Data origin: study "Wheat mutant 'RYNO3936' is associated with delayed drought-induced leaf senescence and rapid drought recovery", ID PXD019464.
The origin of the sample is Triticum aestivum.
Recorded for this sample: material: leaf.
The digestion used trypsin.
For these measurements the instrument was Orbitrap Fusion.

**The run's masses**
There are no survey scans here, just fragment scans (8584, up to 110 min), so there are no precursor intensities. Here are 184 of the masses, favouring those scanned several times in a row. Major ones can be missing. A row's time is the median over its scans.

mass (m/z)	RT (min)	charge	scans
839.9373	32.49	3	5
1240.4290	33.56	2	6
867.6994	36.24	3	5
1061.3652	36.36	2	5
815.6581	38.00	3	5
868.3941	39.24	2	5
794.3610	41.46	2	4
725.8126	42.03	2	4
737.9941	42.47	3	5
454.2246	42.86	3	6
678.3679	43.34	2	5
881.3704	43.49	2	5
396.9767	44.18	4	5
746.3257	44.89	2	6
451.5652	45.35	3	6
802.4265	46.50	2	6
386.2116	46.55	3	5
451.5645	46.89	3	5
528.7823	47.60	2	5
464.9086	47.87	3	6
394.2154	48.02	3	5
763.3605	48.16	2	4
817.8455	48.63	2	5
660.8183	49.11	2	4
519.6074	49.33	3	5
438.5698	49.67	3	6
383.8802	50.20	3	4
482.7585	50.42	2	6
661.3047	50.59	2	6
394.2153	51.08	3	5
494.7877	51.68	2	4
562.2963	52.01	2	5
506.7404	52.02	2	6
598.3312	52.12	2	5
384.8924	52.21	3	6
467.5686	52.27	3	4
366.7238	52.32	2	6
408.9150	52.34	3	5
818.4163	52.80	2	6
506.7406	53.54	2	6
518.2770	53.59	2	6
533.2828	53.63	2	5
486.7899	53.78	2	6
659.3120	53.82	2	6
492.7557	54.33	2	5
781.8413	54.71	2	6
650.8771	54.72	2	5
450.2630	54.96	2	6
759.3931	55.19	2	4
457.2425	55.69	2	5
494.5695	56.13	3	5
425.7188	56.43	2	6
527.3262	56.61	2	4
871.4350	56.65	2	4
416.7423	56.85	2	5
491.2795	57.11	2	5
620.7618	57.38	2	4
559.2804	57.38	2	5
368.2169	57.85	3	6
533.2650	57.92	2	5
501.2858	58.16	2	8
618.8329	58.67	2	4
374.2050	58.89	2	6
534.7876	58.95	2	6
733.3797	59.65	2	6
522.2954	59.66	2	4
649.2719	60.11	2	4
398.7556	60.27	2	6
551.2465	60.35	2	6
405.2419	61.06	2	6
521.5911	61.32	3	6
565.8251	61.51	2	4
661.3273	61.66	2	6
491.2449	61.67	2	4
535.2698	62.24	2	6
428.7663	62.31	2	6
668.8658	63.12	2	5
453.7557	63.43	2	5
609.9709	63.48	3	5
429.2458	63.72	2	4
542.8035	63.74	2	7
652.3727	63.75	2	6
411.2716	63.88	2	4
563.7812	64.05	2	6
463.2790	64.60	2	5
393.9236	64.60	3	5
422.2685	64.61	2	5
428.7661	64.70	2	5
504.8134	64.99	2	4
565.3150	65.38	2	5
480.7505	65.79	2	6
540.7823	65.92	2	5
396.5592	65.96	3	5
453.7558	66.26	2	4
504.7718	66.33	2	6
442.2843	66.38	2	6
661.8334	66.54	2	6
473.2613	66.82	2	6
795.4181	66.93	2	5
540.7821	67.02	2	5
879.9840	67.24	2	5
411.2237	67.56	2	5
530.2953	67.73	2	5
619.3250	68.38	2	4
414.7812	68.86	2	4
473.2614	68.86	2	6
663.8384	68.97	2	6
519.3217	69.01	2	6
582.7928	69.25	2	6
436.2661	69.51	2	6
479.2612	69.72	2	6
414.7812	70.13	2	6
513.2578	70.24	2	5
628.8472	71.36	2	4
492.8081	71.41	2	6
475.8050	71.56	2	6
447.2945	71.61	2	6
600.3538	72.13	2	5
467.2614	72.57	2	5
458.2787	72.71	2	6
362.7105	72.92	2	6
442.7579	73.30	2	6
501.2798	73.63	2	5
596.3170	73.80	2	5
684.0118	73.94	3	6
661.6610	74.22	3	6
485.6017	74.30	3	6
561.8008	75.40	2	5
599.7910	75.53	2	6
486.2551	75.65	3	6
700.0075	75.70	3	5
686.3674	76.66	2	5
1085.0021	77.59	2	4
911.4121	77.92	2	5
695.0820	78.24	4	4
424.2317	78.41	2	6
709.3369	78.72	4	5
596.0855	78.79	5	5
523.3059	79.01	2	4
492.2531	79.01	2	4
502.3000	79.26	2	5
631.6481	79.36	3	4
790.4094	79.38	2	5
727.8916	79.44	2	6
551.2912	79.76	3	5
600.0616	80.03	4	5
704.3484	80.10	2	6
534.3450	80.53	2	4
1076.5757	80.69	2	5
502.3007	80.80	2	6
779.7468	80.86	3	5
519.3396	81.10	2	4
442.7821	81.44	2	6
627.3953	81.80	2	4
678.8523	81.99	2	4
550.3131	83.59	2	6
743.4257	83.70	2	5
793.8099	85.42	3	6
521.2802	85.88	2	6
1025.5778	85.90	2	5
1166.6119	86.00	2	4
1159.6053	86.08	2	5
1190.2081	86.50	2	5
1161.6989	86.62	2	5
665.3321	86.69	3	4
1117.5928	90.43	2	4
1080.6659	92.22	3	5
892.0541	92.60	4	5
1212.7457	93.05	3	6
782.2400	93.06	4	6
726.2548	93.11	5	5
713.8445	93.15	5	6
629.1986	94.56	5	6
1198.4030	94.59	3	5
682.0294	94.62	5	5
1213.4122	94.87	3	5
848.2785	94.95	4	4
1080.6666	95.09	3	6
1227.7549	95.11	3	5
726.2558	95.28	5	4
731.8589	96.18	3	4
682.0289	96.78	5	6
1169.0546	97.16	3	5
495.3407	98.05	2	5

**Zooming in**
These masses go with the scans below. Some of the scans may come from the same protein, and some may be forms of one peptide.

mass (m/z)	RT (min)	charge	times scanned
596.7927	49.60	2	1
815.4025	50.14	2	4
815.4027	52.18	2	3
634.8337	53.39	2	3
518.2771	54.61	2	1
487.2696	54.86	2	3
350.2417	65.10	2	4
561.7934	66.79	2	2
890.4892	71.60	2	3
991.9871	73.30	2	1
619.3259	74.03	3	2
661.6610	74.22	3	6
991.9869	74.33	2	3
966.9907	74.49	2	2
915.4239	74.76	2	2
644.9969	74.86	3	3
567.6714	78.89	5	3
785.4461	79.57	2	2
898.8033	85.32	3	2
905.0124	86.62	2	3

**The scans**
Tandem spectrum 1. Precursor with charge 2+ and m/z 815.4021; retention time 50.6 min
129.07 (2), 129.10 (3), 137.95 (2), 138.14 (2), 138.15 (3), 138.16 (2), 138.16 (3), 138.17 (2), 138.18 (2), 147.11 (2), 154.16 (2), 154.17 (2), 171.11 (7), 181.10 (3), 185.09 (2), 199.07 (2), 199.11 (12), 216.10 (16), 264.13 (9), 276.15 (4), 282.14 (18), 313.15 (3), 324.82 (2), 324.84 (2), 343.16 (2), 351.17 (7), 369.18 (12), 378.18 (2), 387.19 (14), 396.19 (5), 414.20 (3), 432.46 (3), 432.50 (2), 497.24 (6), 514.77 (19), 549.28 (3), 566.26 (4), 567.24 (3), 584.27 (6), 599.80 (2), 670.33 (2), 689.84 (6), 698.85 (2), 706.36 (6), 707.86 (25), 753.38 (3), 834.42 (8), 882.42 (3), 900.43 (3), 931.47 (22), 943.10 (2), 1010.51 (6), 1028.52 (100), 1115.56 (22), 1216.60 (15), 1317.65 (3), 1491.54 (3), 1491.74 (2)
Peak assignments: 147.11 [y1], 276.15 [y2], 706.36 [y6], 834.42 [y8], 931.47 [y9], 1028.52 [y10], 514.77 [y10++], 1115.56 [y11], 1216.60 [y12], 1317.65 [y13], 707.86 [y14++], 216.10 [b2], 313.15 [b3], 414.20 [b4], 129.10 [y1-H2O], 387.19 [y3-H2O], 1010.51 [y10-H2O], 549.28 [y11-H2O++], 599.80 [y12-H2O++], 698.85 [y14-H2O++], 199.07 [b2-NH3], 396.19 [b4-H2O], 497.24 [b5-H2O], 584.27 [b6-H2O], 129.07 [int(GA)], 171.11 [int(PT-CO)], 181.10 [int(PT-H2O)], 185.09 [int(SP)], 199.11 [int(PT)], 264.13 [int(SPP-H2O)], 282.14 [int(SPP)]
Suggested sequence: TNPTTSPPGASTIEEK - firm

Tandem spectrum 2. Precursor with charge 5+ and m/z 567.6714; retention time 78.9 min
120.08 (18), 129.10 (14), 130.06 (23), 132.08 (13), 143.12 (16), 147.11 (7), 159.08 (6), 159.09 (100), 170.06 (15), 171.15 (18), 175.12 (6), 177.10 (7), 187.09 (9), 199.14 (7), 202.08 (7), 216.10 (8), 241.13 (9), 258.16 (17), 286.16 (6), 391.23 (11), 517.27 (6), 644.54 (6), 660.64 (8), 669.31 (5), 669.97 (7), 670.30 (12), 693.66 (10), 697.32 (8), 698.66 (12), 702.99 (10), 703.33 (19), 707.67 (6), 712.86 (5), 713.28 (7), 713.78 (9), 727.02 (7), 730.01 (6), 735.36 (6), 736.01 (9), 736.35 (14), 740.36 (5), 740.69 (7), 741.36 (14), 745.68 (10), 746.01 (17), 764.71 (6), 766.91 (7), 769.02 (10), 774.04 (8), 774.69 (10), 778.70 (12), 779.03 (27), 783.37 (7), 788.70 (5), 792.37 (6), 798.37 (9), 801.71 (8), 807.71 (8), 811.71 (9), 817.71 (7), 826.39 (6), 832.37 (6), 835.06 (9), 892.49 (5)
Peak assignments: no ion series assigned
Suggested sequence: unidentified

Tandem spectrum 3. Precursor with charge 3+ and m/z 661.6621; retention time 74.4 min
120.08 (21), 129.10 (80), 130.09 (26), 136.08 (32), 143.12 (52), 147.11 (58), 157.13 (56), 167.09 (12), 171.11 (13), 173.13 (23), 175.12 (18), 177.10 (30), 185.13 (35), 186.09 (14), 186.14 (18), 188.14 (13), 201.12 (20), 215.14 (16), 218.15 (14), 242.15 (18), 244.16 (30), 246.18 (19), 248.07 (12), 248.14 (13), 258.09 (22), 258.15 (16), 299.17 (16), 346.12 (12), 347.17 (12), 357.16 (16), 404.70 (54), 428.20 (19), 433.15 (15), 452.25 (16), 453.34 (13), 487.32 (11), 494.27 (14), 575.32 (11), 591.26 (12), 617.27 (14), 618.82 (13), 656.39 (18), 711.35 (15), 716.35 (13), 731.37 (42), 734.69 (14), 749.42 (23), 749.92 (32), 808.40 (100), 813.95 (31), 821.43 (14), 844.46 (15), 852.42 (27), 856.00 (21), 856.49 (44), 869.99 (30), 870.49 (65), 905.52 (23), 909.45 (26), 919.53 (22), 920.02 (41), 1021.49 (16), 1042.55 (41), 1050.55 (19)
Peak assignments: 147.11 [y1], 218.15 [y2], 452.25 [y4], 711.35 [y6], 808.40 [y7], 404.70 [y7++], 909.45 [y8], 185.13 [b2], 617.27 [b6], 716.35 [b7], 129.10 [y1-H2O], 130.09 [y1-NH3], 201.12 [y2-NH3], 157.13 [a2], 244.16 [a3], 346.12 [int(C(cam)GQ)], 357.16 [int(PC(cam)V)], 428.20 [int(PC(cam)VA)], 433.15 [int(SC(cam)GQ)], 591.26 [int(PC(cam)VAY)], 136.08 [Imm-Y]
Suggested sequence: AISC(cam)GQVSSALTPC(cam)VAYAK - firm

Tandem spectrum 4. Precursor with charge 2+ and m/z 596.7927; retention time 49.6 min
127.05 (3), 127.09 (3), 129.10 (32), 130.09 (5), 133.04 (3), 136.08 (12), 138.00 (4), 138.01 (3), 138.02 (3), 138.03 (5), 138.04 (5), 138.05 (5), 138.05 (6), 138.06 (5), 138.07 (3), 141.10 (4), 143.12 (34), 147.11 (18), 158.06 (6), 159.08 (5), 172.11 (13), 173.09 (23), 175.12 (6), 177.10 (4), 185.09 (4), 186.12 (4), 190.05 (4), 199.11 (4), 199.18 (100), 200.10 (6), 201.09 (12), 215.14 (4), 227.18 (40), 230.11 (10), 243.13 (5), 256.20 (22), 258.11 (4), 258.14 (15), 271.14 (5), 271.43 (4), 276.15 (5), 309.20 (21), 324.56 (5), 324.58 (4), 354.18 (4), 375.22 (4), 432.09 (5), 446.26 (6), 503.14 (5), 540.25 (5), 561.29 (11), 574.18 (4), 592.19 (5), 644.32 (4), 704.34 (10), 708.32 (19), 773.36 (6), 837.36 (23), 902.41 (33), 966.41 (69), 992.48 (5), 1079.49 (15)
Peak assignments: 147.11 [y1], 276.15 [y2], 375.22 [y3], 446.26 [y4], 561.29 [y5], 708.32 [y6], 837.36 [y7], 966.41 [y8], 1079.49 [y9], 540.25 [y9++], 227.18 [b2], 129.10 [y1-H2O], 130.09 [y1-NH3], 258.14 [y2-H2O], 644.32 [y6-CH4SO], 773.36 [y7-CH4SO], 902.41 [y8-CH4SO], 199.18 [a2], 215.14 [int(LE-CO)], 243.13 [int(LE)]
Suggested sequence: ILEEM(ox)DAVEK - firm

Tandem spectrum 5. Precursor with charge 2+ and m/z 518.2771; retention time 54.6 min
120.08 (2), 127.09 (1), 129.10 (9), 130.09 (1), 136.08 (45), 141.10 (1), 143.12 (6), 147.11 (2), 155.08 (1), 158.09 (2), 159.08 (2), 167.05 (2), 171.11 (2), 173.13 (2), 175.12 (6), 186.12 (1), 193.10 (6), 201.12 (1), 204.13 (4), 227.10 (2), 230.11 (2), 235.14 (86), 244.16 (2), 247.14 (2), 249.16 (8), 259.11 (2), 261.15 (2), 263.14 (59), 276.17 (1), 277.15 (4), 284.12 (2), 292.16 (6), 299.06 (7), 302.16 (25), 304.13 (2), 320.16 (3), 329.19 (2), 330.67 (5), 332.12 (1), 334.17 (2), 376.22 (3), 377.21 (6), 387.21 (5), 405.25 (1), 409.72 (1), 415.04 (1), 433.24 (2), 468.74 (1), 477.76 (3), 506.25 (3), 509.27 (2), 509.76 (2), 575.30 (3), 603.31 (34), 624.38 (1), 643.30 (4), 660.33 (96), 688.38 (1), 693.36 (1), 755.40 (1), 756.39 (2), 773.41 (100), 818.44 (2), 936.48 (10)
Peak assignments: 175.12 [y1], 276.17 [y2], 377.21 [y3], 506.25 [y4], 603.31 [y5], 302.16 [y5++], 660.33 [y6], 330.67 [y6++], 773.41 [y7], 387.21 [y7++], 936.48 [y8], 468.74 [y8++], 263.14 [b2], 376.22 [b3], 433.24 [b4], 158.09 [y1-NH3], 643.30 [y6-NH3], 755.40 [y7-H2O], 756.39 [y7-NH3], 235.14 [a2], 405.25 [a4], 509.27 [p-H2O++], 509.76 [p-NH3++], 127.09 [int(GP-CO)], 143.12 [int(LG-CO)], 155.08 [int(GP)], 171.11 [int(LG)], 227.10 [int(PE)], 249.16 [int(YL-CO)], 277.15 [int(YL)], 284.12 [int(GPE)], 334.17 [int(YLG)], 136.08 [Imm-Y]
Suggested sequence: VYLGPETTR - firm

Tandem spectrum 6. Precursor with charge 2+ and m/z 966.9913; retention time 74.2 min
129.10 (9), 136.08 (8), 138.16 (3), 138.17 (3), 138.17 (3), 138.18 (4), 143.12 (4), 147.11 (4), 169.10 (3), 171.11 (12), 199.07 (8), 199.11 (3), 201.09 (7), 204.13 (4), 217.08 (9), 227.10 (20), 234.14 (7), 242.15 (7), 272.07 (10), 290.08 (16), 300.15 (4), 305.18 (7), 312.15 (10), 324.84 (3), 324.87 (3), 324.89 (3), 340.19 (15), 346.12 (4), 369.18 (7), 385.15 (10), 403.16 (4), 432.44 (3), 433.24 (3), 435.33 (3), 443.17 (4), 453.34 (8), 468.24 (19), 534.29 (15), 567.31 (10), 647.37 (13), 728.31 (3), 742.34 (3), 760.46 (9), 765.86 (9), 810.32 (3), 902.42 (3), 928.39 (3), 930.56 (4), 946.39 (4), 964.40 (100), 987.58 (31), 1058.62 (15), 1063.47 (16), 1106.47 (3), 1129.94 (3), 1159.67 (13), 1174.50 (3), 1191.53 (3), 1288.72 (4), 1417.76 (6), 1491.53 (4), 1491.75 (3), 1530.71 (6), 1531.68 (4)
Peak assignments: 147.11 [y1], 234.14 [y2], 305.18 [y3], 433.24 [y4], 534.29 [y5], 647.37 [y6], 760.46 [y7], 930.56 [y9], 987.58 [y10], 1058.62 [y11], 1159.67 [y12], 1288.72 [y13], 1417.76 [y14], 171.11 [b2], 300.15 [b3], 946.39 [b9], 129.10 [y1-H2O], 369.18 [b4-H2O], 928.39 [b9-H2O], 143.12 [a2], 346.12 [int(ESE)]
Suggested sequence: VAESEEETAGGLLLTQASK - firm
Looks chimeric with: EC(cam)LPELQVPGGC(cam)ASAC(cam)GK (2+), giving 204.13 [y2], 290.08 [b2], 403.16 [b3], 742.34 [b6], 810.32 [y8], 964.40 [y10], 1063.47 [y11], 1191.53 [y12], 1530.71 [y15]

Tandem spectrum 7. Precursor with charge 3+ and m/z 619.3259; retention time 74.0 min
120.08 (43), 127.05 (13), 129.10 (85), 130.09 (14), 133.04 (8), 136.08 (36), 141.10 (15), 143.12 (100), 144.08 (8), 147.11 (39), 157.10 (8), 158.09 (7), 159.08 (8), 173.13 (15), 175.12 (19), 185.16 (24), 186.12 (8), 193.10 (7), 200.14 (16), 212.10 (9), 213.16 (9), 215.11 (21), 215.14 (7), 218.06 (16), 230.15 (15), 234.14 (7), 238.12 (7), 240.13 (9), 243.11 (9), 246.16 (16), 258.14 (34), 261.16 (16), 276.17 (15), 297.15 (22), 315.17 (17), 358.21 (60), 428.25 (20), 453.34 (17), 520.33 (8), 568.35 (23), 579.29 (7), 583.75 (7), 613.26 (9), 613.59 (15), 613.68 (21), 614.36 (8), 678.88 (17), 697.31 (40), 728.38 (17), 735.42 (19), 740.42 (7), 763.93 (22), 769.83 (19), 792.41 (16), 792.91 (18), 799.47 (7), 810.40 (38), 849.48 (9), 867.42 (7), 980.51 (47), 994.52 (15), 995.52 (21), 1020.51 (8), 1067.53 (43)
Peak assignments: 147.11 [y1], 261.16 [y2], 358.21 [y3], 568.35 [y5], 258.14 [b3], 315.17 [b4], 728.38 [b7], 129.10 [y1-H2O], 130.09 [y1-NH3], 240.13 [b3-H2O], 297.15 [b4-H2O], 143.12 [a2], 230.15 [a3], 120.08 [Imm-F], 136.08 [Imm-Y]
Suggested sequence: AVSGHYISFGPTAPIPNK - fair

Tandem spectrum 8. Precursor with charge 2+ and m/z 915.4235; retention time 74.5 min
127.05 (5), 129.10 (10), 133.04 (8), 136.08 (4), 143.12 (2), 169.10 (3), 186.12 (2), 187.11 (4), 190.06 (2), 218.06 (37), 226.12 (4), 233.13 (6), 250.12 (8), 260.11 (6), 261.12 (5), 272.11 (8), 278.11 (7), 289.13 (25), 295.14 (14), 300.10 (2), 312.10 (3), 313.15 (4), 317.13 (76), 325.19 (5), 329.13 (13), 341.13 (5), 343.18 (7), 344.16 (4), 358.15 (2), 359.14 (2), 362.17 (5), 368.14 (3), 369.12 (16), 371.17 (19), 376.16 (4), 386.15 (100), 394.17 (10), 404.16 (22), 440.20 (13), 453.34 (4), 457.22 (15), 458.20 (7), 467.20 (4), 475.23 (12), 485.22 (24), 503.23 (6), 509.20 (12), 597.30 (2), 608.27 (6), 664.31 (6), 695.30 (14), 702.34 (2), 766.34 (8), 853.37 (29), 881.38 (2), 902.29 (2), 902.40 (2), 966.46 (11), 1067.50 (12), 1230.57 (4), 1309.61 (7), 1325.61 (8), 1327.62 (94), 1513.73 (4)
Peak assignments: 394.17 [y3], 509.20 [y4], 608.27 [y5], 695.30 [y6], 766.34 [y7], 853.37 [y8], 966.46 [y9], 1067.50 [y10], 1230.57 [y11], 1327.62 [y12], 664.31 [y12++], 1513.73 [y14], 218.06 [b2], 317.13 [b3], 404.16 [b4], 503.23 [b5], 129.10 [y1-H2O], 376.16 [y3-H2O], 1309.61 [y12-H2O], 386.15 [b4-H2O], 485.22 [b5-H2O], 133.04 [a1], 190.06 [a2], 289.13 [a3], 475.23 [a5], 169.10 [int(VS-H2O)], 187.11 [int(VS)], 233.13 [int(PY-CO)], 261.12 [int(PY)], 344.16 [int(PYT-H2O)], 362.17 [int(PYT)], 136.08 [Imm-Y]
Suggested sequence: C(cam)GVSVPYTISASVDC(cam)SK - firm

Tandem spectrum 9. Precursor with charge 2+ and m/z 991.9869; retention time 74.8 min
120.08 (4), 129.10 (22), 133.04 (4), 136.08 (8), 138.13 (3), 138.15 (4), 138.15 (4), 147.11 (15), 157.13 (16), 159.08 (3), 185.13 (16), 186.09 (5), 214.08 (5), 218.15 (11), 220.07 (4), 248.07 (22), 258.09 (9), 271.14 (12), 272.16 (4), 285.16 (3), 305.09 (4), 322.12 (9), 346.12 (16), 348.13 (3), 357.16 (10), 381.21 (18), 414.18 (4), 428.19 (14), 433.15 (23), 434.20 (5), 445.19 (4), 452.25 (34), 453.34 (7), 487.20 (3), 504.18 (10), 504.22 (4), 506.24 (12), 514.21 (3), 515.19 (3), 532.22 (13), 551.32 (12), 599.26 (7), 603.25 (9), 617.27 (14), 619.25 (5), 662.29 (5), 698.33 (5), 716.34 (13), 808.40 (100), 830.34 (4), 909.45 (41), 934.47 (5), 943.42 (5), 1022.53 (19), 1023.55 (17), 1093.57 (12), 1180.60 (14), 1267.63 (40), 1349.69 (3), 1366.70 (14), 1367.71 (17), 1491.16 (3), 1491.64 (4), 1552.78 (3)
The same neutral mass as scan 3, at another charge and at about the same time. Recurring here: that scan's b2, b6, b7, y1, y2, y4, y7 and y8.
Peak assignments: 147.11 [y1], 218.15 [y2], 381.21 [y3], 452.25 [y4], 551.32 [y5], 808.40 [y7], 909.45 [y8], 1022.53 [y9], 1093.57 [y10], 1180.60 [y11], 1267.63 [y12], 1366.70 [y13], 185.13 [b2], 272.16 [b3], 617.27 [b6], 716.34 [b7], 129.10 [y1-H2O], 414.18 [b4-H2O], 599.26 [b6-H2O], 698.33 [b7-H2O], 943.42 [b10-H2O], 157.13 [a2], 159.08 [int(SA)], 186.09 [int(GQ)], 220.07 [int(SC(cam)-CO)], 248.07 [int(SC(cam))], 258.09 [int(PC(cam))], 285.16 [int(GQV)], 305.09 [int(SC(cam)G)], 346.12 [int(C(cam)GQ)], 357.16 [int(PC(cam)V)], 428.19 [int(PC(cam)VA)], 433.15 [int(SC(cam)GQ)], 445.19 [int(C(cam)GQV)], 662.29 [int(PC(cam)VAYA)], 133.04 [Imm-C(cam)], 136.08 [Imm-Y], 1367.71 [y13 iso1]
Suggested sequence: AISC(cam)GQVSSALTPC(cam)VAYAK - firm

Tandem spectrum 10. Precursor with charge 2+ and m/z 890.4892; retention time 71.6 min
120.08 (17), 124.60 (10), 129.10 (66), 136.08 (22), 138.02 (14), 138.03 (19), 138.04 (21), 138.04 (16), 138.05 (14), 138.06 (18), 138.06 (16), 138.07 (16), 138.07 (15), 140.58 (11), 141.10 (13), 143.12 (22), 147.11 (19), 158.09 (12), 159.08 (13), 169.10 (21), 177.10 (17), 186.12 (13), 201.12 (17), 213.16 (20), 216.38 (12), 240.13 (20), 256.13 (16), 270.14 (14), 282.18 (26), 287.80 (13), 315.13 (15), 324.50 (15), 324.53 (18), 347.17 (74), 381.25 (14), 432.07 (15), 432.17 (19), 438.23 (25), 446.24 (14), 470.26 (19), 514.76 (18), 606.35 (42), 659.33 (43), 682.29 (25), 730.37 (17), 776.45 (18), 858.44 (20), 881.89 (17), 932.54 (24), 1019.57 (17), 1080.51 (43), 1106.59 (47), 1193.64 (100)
Peak assignments: 147.11 [y1], 606.35 [y6], 776.45 [y8], 932.54 [y10], 1019.57 [y11], 1106.59 [y12], 1193.64 [y13], 201.12 [b2], 129.10 [y1-H2O], 282.18 [b3-H2O], 470.26 [b5-H2O]
Suggested sequence: LSVSTVSSSGVAVTSTAVK - good

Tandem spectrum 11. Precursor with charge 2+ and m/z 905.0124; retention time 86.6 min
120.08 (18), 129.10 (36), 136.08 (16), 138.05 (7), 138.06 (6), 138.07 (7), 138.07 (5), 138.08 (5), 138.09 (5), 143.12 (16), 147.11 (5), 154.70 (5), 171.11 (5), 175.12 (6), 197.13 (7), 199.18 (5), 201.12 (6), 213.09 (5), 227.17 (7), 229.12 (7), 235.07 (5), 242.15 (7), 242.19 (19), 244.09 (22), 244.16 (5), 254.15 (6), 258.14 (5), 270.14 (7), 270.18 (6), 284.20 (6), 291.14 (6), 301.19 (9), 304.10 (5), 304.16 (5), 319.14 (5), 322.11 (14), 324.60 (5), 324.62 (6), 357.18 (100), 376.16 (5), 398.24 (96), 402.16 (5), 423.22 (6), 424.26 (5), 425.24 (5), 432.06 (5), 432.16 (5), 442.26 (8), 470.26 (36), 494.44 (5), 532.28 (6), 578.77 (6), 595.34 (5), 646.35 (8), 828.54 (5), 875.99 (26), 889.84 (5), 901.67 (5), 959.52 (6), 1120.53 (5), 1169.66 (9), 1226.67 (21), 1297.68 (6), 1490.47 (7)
Peak assignments: 147.11 [y1], 301.19 [y3], 398.24 [y4], 646.35 [y6], 1169.66 [y11], 1226.67 [y12], 229.12 [b2], 357.18 [b3], 470.26 [b4], 129.10 [y1-H2O], 201.12 [a2], 442.26 [a4], 143.12 [int(IG-CO)], 171.11 [int(IG)], 197.13 [int(PV)], 199.18 [int(II-CO)], 227.17 [int(II)], 242.15 [int(QI)], 244.09 [int(DQ)], 254.15 [int(GPV)], 284.20 [int(IIG)], 425.24 [int(PVLD)], 120.08 [Imm-F]
Suggested sequence: IDQIIGPVLDVTFPPGK - firm

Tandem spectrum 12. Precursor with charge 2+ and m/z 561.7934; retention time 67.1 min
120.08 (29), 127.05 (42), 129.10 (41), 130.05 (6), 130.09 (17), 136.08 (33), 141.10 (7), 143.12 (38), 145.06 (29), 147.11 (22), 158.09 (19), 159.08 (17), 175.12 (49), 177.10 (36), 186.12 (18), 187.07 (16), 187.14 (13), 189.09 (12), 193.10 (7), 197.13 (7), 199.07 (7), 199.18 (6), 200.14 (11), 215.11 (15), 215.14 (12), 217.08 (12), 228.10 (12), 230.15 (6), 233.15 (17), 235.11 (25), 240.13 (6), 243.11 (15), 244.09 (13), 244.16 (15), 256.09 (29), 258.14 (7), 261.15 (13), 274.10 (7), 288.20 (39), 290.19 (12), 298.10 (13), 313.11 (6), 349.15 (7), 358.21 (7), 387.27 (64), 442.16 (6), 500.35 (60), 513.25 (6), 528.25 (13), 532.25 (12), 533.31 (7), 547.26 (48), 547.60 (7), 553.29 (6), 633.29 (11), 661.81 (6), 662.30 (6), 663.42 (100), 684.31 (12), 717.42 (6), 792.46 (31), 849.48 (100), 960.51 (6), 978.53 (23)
Peak assignments: 175.12 [y1], 288.20 [y2], 387.27 [y3], 500.35 [y4], 663.42 [y5], 792.46 [y6], 849.48 [y7], 978.53 [y8], 145.06 [b2], 274.10 [b3], 158.09 [y1-NH3], 960.51 [y8-H2O], 127.05 [b2-H2O], 256.09 [b3-H2O], 313.11 [b4-H2O], 442.16 [b5-H2O], 159.08 [int(EG-CO)], 187.07 [int(EG)], 189.09 [int(SE-CO)], 199.07 [int(SE-H2O)], 217.08 [int(SE)], 136.08 [Imm-Y]
Suggested sequence: GSEGEYIVLR - firm

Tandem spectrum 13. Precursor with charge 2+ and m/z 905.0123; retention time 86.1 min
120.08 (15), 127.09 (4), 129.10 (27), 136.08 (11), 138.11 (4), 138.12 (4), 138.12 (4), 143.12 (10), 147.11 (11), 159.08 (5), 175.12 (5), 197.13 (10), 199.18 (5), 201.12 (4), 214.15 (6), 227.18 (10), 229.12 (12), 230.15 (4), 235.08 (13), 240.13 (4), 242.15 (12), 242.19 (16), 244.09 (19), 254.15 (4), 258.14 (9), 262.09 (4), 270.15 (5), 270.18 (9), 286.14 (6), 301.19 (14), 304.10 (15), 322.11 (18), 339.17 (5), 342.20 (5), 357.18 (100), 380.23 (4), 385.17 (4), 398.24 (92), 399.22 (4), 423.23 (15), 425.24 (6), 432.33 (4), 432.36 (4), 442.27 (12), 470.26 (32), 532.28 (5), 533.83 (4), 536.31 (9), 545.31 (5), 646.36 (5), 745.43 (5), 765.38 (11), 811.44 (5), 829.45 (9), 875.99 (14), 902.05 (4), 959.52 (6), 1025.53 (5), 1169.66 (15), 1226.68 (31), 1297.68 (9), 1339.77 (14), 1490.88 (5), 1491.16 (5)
The same precursor as scan 11. The peaks in common include that scan's b3, b4, y1, y3, y4, y6, y11 and y12.
Peak assignments: 147.11 [y1], 301.19 [y3], 398.24 [y4], 545.31 [y5], 646.36 [y6], 745.43 [y7], 1169.66 [y11], 1226.68 [y12], 1339.77 [y13], 229.12 [b2], 357.18 [b3], 470.26 [b4], 129.10 [y1-H2O], 380.23 [y4-H2O], 339.17 [b3-H2O], 201.12 [a2], 442.27 [a4], 197.13 [int(PV)], 199.18 [int(II-CO)], 214.15 [int(QI-CO)], 227.18 [int(II)], 242.15 [int(QI)], 244.09 [int(DQ)], 254.15 [int(GPV)], 425.24 [int(PVLD)], 120.08 [Imm-F]
Suggested sequence: IDQIIGPVLDVTFPPGK - firm

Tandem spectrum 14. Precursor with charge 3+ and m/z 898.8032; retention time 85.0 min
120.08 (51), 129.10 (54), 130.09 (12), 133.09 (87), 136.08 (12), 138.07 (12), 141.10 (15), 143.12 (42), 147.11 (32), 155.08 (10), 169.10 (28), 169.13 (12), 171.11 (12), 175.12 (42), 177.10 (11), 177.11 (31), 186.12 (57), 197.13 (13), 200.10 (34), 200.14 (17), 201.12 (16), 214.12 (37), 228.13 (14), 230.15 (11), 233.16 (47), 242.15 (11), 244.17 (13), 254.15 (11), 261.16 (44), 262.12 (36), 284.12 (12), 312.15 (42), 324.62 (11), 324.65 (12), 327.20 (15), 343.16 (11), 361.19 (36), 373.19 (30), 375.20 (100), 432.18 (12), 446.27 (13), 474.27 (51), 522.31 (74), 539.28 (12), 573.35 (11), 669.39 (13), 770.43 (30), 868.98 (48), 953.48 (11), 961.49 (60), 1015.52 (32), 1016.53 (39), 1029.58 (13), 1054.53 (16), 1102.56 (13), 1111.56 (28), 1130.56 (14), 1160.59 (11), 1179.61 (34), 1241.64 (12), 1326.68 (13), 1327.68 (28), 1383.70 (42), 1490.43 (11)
Peak assignments: 175.12 [y1], 522.31 [y4], 669.39 [y5], 770.43 [y6], 1015.52 [y9], 1130.56 [y10], 1326.68 [y12], 1383.70 [y13], 961.49 [y18++], 1054.53 [y20++], 1160.59 [y22++], 261.16 [b2], 375.20 [b3], 474.27 [b4], 1102.56 [y21-NH3++], 233.16 [a2], 446.27 [a4], 254.15 [int(GPV)], 284.12 [int(GEP)], 312.15 [int(PVD)], 327.20 [int(NVL)], 343.16 [int(DNL)], 361.19 [int(FNV)], 539.28 [int(PVDNL)], 120.08 [Imm-F], 1016.53 [y9 iso1]
Suggested sequence: IFNVLGEPVDNLGPVDSSATFPIHR - firm

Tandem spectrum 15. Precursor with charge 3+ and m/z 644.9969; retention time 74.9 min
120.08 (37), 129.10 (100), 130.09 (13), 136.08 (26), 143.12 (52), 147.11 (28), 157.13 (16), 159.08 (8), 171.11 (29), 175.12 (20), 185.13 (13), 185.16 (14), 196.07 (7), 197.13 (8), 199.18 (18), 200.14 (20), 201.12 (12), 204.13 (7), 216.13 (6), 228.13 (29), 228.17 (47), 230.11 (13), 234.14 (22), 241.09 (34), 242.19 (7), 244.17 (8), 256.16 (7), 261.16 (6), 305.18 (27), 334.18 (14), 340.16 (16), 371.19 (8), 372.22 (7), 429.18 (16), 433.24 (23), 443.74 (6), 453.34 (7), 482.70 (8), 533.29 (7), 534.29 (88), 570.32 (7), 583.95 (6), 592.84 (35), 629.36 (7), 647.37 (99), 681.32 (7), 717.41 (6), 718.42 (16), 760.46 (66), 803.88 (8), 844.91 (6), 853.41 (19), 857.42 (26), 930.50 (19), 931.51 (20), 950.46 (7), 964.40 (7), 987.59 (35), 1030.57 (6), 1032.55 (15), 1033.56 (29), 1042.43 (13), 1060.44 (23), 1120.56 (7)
The same neutral mass as scan 6, at another charge. Shared peaks include that scan's y1, y2, y3, y4, y5, y6, y7 and y10.
Peak assignments: 147.11 [y1], 234.14 [y2], 305.18 [y3], 433.24 [y4], 534.29 [y5], 647.37 [y6], 760.46 [y7], 987.59 [y10], 171.11 [b2], 1060.44 [b11], 129.10 [y1-H2O], 130.09 [y1-NH3], 216.13 [y2-H2O], 629.36 [y6-H2O], 1042.43 [b11-H2O], 143.12 [a2], 159.08 [int(AS)], 228.13 [int(GGL)], 230.11 [int(TQ)]
Suggested sequence: VAESEEETAGGLLLTQASK - firm

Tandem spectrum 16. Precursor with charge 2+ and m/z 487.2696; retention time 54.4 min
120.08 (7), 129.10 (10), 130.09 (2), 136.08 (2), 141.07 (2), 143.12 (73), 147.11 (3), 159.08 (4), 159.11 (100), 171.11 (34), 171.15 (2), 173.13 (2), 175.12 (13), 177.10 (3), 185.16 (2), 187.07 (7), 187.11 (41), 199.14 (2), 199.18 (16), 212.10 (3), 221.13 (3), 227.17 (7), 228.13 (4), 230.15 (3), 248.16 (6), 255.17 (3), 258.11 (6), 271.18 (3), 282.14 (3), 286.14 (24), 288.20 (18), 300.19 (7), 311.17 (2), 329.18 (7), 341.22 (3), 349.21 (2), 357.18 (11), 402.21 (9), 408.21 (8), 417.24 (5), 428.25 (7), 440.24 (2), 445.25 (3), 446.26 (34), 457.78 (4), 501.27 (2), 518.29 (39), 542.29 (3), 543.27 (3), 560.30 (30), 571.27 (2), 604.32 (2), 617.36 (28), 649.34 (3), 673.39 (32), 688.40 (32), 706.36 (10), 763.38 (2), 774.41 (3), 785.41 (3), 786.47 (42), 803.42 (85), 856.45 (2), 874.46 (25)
Peak assignments: 175.12 [y1], 288.20 [y2], 417.24 [y3], 518.29 [y4], 617.36 [y5], 688.40 [y6], 803.42 [y7], 874.46 [y8], 171.11 [b2], 286.14 [b3], 357.18 [b4], 271.18 [y2-NH3], 501.27 [y4-NH3], 785.41 [y7-H2O], 856.45 [y8-H2O], 143.12 [a2], 329.18 [a4], 159.08 [int(AD-CO)], 187.07 [int(AD)], 258.11 [int(ADA)]
Suggested sequence: VADAVTELR - firm

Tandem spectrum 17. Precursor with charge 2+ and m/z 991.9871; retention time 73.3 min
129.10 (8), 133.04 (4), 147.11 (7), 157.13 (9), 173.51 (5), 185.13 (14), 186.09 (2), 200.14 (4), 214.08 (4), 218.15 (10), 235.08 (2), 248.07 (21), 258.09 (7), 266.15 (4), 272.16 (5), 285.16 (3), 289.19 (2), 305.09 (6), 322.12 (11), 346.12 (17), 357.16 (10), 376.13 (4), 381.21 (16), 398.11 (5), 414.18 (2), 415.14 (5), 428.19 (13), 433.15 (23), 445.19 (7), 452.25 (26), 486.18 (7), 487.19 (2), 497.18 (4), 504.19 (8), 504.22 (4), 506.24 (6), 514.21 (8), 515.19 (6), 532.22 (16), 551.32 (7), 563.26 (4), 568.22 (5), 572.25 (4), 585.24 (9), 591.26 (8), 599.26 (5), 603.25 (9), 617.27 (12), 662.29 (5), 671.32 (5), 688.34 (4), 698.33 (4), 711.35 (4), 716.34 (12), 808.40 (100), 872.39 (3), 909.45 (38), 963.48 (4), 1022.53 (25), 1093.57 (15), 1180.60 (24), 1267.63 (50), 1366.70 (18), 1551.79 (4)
Same precursor as scan 9, but 2 min earlier. The peaks in common include scan 9's y5, y7, y8, y9, y10, y11, y12 and y13.
Peak assignments: 147.11 [y1], 218.15 [y2], 381.21 [y3], 452.25 [y4], 551.32 [y5], 711.35 [y6], 808.40 [y7], 909.45 [y8], 1022.53 [y9], 1093.57 [y10], 1180.60 [y11], 1267.63 [y12], 1366.70 [y13], 1551.79 [y15], 185.13 [b2], 272.16 [b3], 617.27 [b6], 716.34 [b7], 129.10 [y1-H2O], 200.14 [y2-H2O], 414.18 [b4-H2O], 599.26 [b6-H2O], 698.33 [b7-H2O], 872.39 [b9-H2O], 157.13 [a2], 688.34 [a7], 186.09 [int(GQ)], 248.07 [int(SC(cam))], 258.09 [int(PC(cam))], 285.16 [int(GQV)], 305.09 [int(SC(cam)G)], 346.12 [int(C(cam)GQ)], 357.16 [int(PC(cam)V)], 428.19 [int(PC(cam)VA)], 433.15 [int(SC(cam)GQ)], 445.19 [int(C(cam)GQV)], 591.26 [int(PC(cam)VAY)], 662.29 [int(PC(cam)VAYA)], 133.04 [Imm-C(cam)]
Suggested sequence: AISC(cam)GQVSSALTPC(cam)VAYAK - firm

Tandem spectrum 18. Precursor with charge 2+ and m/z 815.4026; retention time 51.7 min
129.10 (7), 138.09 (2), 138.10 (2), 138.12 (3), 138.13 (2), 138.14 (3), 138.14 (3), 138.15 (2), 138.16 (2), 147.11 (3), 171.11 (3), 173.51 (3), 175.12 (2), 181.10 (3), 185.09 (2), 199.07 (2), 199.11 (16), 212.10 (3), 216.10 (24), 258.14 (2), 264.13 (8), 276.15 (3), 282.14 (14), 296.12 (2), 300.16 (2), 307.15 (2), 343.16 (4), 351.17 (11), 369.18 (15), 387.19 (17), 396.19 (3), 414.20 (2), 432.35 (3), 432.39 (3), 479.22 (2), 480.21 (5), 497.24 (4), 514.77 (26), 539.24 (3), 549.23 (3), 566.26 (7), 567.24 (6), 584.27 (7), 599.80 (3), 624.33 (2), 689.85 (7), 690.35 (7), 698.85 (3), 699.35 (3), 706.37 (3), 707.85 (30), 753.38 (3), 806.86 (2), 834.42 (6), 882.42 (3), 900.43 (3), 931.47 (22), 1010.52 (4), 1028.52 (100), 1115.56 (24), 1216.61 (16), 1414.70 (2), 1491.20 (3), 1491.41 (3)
Same precursor as scan 1. The peaks in common include scan 1's y6, y8, y9, y10, y10++, y11, y12 and y14++.
Peak assignments: 147.11 [y1], 276.15 [y2], 706.37 [y6], 834.42 [y8], 931.47 [y9], 1028.52 [y10], 514.77 [y10++], 1115.56 [y11], 1216.61 [y12], 1414.70 [y14], 707.85 [y14++], 216.10 [b2], 414.20 [b4], 129.10 [y1-H2O], 258.14 [y2-H2O], 387.19 [y3-H2O], 1010.52 [y10-H2O], 599.80 [y12-H2O++], 698.85 [y14-H2O++], 199.07 [b2-NH3], 296.12 [b3-NH3], 396.19 [b4-H2O], 497.24 [b5-H2O], 584.27 [b6-H2O], 171.11 [int(PT-CO)], 181.10 [int(PT-H2O)], 185.09 [int(SP)], 199.11 [int(PT)], 212.10 [int(NP)], 264.13 [int(SPP-H2O)], 282.14 [int(SPP)], 300.16 [int(PTT)], 699.35 [y14-H2O++ iso1]
Suggested sequence: TNPTTSPPGASTIEEK - firm

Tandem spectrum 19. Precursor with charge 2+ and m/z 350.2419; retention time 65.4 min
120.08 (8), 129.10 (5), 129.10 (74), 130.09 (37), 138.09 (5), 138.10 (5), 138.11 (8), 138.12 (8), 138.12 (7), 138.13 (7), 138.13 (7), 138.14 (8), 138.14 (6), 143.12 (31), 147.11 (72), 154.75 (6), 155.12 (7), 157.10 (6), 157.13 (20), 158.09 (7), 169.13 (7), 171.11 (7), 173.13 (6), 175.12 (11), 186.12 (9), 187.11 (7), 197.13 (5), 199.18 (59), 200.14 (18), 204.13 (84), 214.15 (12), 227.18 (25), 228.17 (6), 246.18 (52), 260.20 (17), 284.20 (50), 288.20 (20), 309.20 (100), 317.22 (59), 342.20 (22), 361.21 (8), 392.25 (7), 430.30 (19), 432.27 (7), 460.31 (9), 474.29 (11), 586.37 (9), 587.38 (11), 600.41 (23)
Peak assignments: no ion series assigned
Suggested sequence: unassigned

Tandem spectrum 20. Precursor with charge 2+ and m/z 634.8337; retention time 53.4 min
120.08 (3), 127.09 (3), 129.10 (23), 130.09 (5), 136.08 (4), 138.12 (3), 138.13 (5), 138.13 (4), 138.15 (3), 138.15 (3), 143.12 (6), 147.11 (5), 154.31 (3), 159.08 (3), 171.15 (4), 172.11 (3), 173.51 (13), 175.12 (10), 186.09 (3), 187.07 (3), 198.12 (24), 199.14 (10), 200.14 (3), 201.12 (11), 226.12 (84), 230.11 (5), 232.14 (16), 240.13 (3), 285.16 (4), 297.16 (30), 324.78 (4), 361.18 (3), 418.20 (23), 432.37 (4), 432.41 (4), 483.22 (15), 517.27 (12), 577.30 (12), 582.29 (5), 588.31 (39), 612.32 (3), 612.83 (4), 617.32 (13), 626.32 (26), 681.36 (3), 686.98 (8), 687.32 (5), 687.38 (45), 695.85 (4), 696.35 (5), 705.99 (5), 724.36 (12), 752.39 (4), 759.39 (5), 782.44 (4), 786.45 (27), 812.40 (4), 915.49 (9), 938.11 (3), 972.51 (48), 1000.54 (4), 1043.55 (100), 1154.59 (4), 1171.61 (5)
Peak assignments: 175.12 [y1], 232.14 [y2], 361.18 [y3], 418.20 [y4], 517.27 [y5], 588.31 [y6], 687.38 [y7], 786.45 [y8], 915.49 [y9], 972.51 [y10], 1043.55 [y11], 1171.61 [y12], 226.12 [b2], 297.16 [b3], 483.22 [b5], 582.29 [b6], 681.36 [b7], 752.39 [b8], 1154.59 [y12-NH3], 577.30 [y12-H2O++], 198.12 [a2], 626.32 [p-NH3++], 159.08 [int(GE-CO)], 171.15 [int(VV-CO)], 187.07 [int(GE)], 199.14 [int(VV)]
Suggested sequence: PQAGEVVAVGEGR - firm

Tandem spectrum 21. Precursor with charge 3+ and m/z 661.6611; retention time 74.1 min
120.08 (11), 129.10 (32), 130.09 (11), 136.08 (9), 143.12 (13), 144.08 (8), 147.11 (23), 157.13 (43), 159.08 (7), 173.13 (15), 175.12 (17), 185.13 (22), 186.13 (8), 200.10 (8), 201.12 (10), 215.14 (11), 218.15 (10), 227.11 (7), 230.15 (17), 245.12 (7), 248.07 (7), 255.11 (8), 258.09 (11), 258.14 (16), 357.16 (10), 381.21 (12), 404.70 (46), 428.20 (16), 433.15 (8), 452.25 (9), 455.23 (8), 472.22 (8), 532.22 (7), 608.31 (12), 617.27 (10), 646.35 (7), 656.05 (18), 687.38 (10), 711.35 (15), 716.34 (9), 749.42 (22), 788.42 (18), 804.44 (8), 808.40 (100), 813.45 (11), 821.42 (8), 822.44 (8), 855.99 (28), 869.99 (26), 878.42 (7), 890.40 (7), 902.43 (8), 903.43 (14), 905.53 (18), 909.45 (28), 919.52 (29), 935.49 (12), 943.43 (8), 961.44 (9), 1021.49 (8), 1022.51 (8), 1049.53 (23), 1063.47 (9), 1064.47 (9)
The same neutral mass as scan 17, at another charge. Shared peaks include scan 17's b7, y1, y2, y3, y4, y6, y7 and y8.
Peak assignments: 147.11 [y1], 218.15 [y2], 381.21 [y3], 452.25 [y4], 711.35 [y6], 808.40 [y7], 404.70 [y7++], 909.45 [y8], 455.23 [y8++], 185.13 [b2], 617.27 [b6], 716.34 [b7], 890.40 [b9], 961.44 [b10], 129.10 [y1-H2O], 130.09 [y1-NH3], 201.12 [y2-NH3], 943.43 [b10-H2O], 157.13 [a2], 159.08 [int(SA)], 215.14 [int(LT)], 248.07 [int(SC(cam))], 258.09 [int(PC(cam))], 357.16 [int(PC(cam)V)], 428.20 [int(PC(cam)VA)], 433.15 [int(SC(cam)GQ)], 472.22 [int(LTPC(cam))], 136.08 [Imm-Y]
Suggested sequence: AISC(cam)GQVSSALTPC(cam)VAYAK - firm

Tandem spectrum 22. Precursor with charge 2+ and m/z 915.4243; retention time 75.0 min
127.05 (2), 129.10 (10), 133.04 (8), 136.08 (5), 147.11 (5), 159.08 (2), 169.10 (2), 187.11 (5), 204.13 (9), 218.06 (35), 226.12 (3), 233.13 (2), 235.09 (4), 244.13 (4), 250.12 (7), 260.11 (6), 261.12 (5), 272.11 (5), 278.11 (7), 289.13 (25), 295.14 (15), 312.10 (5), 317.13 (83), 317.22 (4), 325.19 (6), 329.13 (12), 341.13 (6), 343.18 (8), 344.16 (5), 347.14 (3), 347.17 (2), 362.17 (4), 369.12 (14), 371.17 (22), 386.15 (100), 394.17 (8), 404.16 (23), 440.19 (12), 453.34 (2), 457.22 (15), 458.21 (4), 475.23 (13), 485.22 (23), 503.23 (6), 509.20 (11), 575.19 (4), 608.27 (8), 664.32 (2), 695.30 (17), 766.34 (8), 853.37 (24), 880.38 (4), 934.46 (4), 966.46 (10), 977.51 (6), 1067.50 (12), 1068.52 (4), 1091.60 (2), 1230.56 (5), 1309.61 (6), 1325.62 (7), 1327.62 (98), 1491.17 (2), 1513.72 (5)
The same precursor as scan 8. The peaks in common include that scan's y7, y8, y9, y10, y11, y12, y12++ and y14.
Peak assignments: 147.11 [y1], 394.17 [y3], 509.20 [y4], 608.27 [y5], 695.30 [y6], 766.34 [y7], 853.37 [y8], 966.46 [y9], 1067.50 [y10], 1230.56 [y11], 1327.62 [y12], 664.32 [y12++], 1513.72 [y14], 218.06 [b2], 317.13 [b3], 404.16 [b4], 503.23 [b5], 129.10 [y1-H2O], 1309.61 [y12-H2O], 386.15 [b4-H2O], 485.22 [b5-H2O], 133.04 [a1], 289.13 [a3], 475.23 [a5], 159.08 [int(SA)], 169.10 [int(VS-H2O)], 187.11 [int(VS)], 226.12 [int(GVS-H2O)], 233.13 [int(PY-CO)], 244.13 [int(GVS)], 261.12 [int(PY)], 344.16 [int(PYT-H2O)], 362.17 [int(PYT)], 136.08 [Imm-Y]
Suggested sequence: C(cam)GVSVPYTISASVDC(cam)SK - firm

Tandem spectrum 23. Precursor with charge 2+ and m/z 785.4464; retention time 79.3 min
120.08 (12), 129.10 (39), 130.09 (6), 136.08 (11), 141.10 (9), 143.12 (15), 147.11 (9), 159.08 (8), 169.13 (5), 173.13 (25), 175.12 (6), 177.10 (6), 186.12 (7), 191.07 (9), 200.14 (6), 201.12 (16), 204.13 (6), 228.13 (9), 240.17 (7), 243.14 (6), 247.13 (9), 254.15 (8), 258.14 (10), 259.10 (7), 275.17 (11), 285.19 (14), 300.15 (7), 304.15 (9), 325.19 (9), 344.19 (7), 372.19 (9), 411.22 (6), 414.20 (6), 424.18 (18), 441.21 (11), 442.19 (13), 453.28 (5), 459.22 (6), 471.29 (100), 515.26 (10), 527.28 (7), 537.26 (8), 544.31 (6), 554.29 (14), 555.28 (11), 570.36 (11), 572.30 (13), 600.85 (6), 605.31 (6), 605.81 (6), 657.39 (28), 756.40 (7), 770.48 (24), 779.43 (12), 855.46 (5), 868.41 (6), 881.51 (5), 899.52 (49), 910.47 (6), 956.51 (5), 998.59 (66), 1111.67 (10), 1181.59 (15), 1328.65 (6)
Peak assignments: 147.11 [y1], 275.17 [y3], 471.29 [y5], 570.36 [y6], 657.39 [y7], 770.48 [y8], 899.52 [y9], 998.59 [y10], 1111.67 [y11], 201.12 [b2], 258.14 [b3], 459.22 [b5], 572.30 [b6], 129.10 [y1-H2O], 130.09 [y1-NH3], 200.14 [y2-H2O], 881.51 [y9-H2O], 441.21 [b5-H2O], 442.19 [b5-NH3], 554.29 [b6-H2O], 555.28 [b6-NH3], 173.13 [a2], 544.31 [a6], 228.13 [int(NI)], 254.15 [int(PVG)], 259.10 [int(GSN)], 325.19 [int(PVGA)], 372.19 [int(LGSN)]
Suggested sequence: SLGSNIVEISVPVGAK - firm

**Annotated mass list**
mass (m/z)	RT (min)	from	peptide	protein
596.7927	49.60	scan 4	ILEEM(ox)DAVEK	Photosystem II repair protein PSB27-H1, chloroplastic (A0A3B6HRA6)
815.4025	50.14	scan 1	TNPTTSPPGASTIEEK	atpB
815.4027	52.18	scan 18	TNPTTSPPGASTIEEK	atpB
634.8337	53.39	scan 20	PQAGEVVAVGEGR	20 kDa chaperonin, chloroplastic (A0A3B6KG21)
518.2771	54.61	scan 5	VYLGPETTR	psaC
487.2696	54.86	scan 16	VADAVTELR	Photosystem II repair protein PSB27-H1, chloroplastic (A0A3B6HRA6)
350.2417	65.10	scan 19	unlabelled	-
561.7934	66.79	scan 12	GSEGEYIVLR	20 kDa chaperonin, chloroplastic (A0A3B6KG21)
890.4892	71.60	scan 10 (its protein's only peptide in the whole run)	LSVSTVSSSGVAVTSTAVK	Mitochondrial outer membrane protein porin 5 (A0A9R1GMK8) (rests on one peptide)
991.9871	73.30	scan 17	AISC(cam)GQVSSALTPC(cam)VAYAK	LTP2
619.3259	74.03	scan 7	AVSGHYISFGPTAPIPNK (uncertain)	Photosystem II repair protein PSB27-H1, chloroplastic (A0A3B6HRA6), if the peptide is right
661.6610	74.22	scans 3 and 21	AISC(cam)GQVSSALTPC(cam)VAYAK	LTP2
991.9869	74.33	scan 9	AISC(cam)GQVSSALTPC(cam)VAYAK	LTP2
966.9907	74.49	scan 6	VAESEEETAGGLLLTQASK	20 kDa chaperonin, chloroplastic (A0A3B6KG21)
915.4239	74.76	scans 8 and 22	C(cam)GVSVPYTISASVDC(cam)SK	LTP2
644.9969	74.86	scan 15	VAESEEETAGGLLLTQASK	20 kDa chaperonin, chloroplastic (A0A3B6KG21)
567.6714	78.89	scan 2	unlabelled	-
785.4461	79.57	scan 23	SLGSNIVEISVPVGAK	20 kDa chaperonin, chloroplastic (A0A3B6KG21)
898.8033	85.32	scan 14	IFNVLGEPVDNLGPVDSSATFPIHR	atpB
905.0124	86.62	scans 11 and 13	IDQIIGPVLDVTFPPGK	atpB

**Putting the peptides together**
- Scans 1, 11, 13, 14 and 18: 3 peptides of ATP synthase subunit beta, chloroplastic (atpB, P20858). These scans cover residues 3-18, 23-39 and 110-134 of its 498 residues.
- Scans 3, 8, 9, 17, 21 and 22: 2 peptides of Non-specific lipid-transfer protein (LTP2, L7Q3U1). These scans cover residues 32-50 and 103-119 of its 121 residues.
- Scans 4 and 16: 2 peptides of Photosystem II repair protein PSB27-H1, chloroplastic (LOC123085784, A0A3B6HRA6). These scans cover residues 96-104 and 157-166 of its 172 residues. Scan 7 may belong here too.
- Scans 6, 12, 15, 20 and 23: 4 peptides of 20 kDa chaperonin, chloroplastic (A0A3B6KG21). These scans cover residues 77-105, 194-212 and 257-266 of its 276 residues.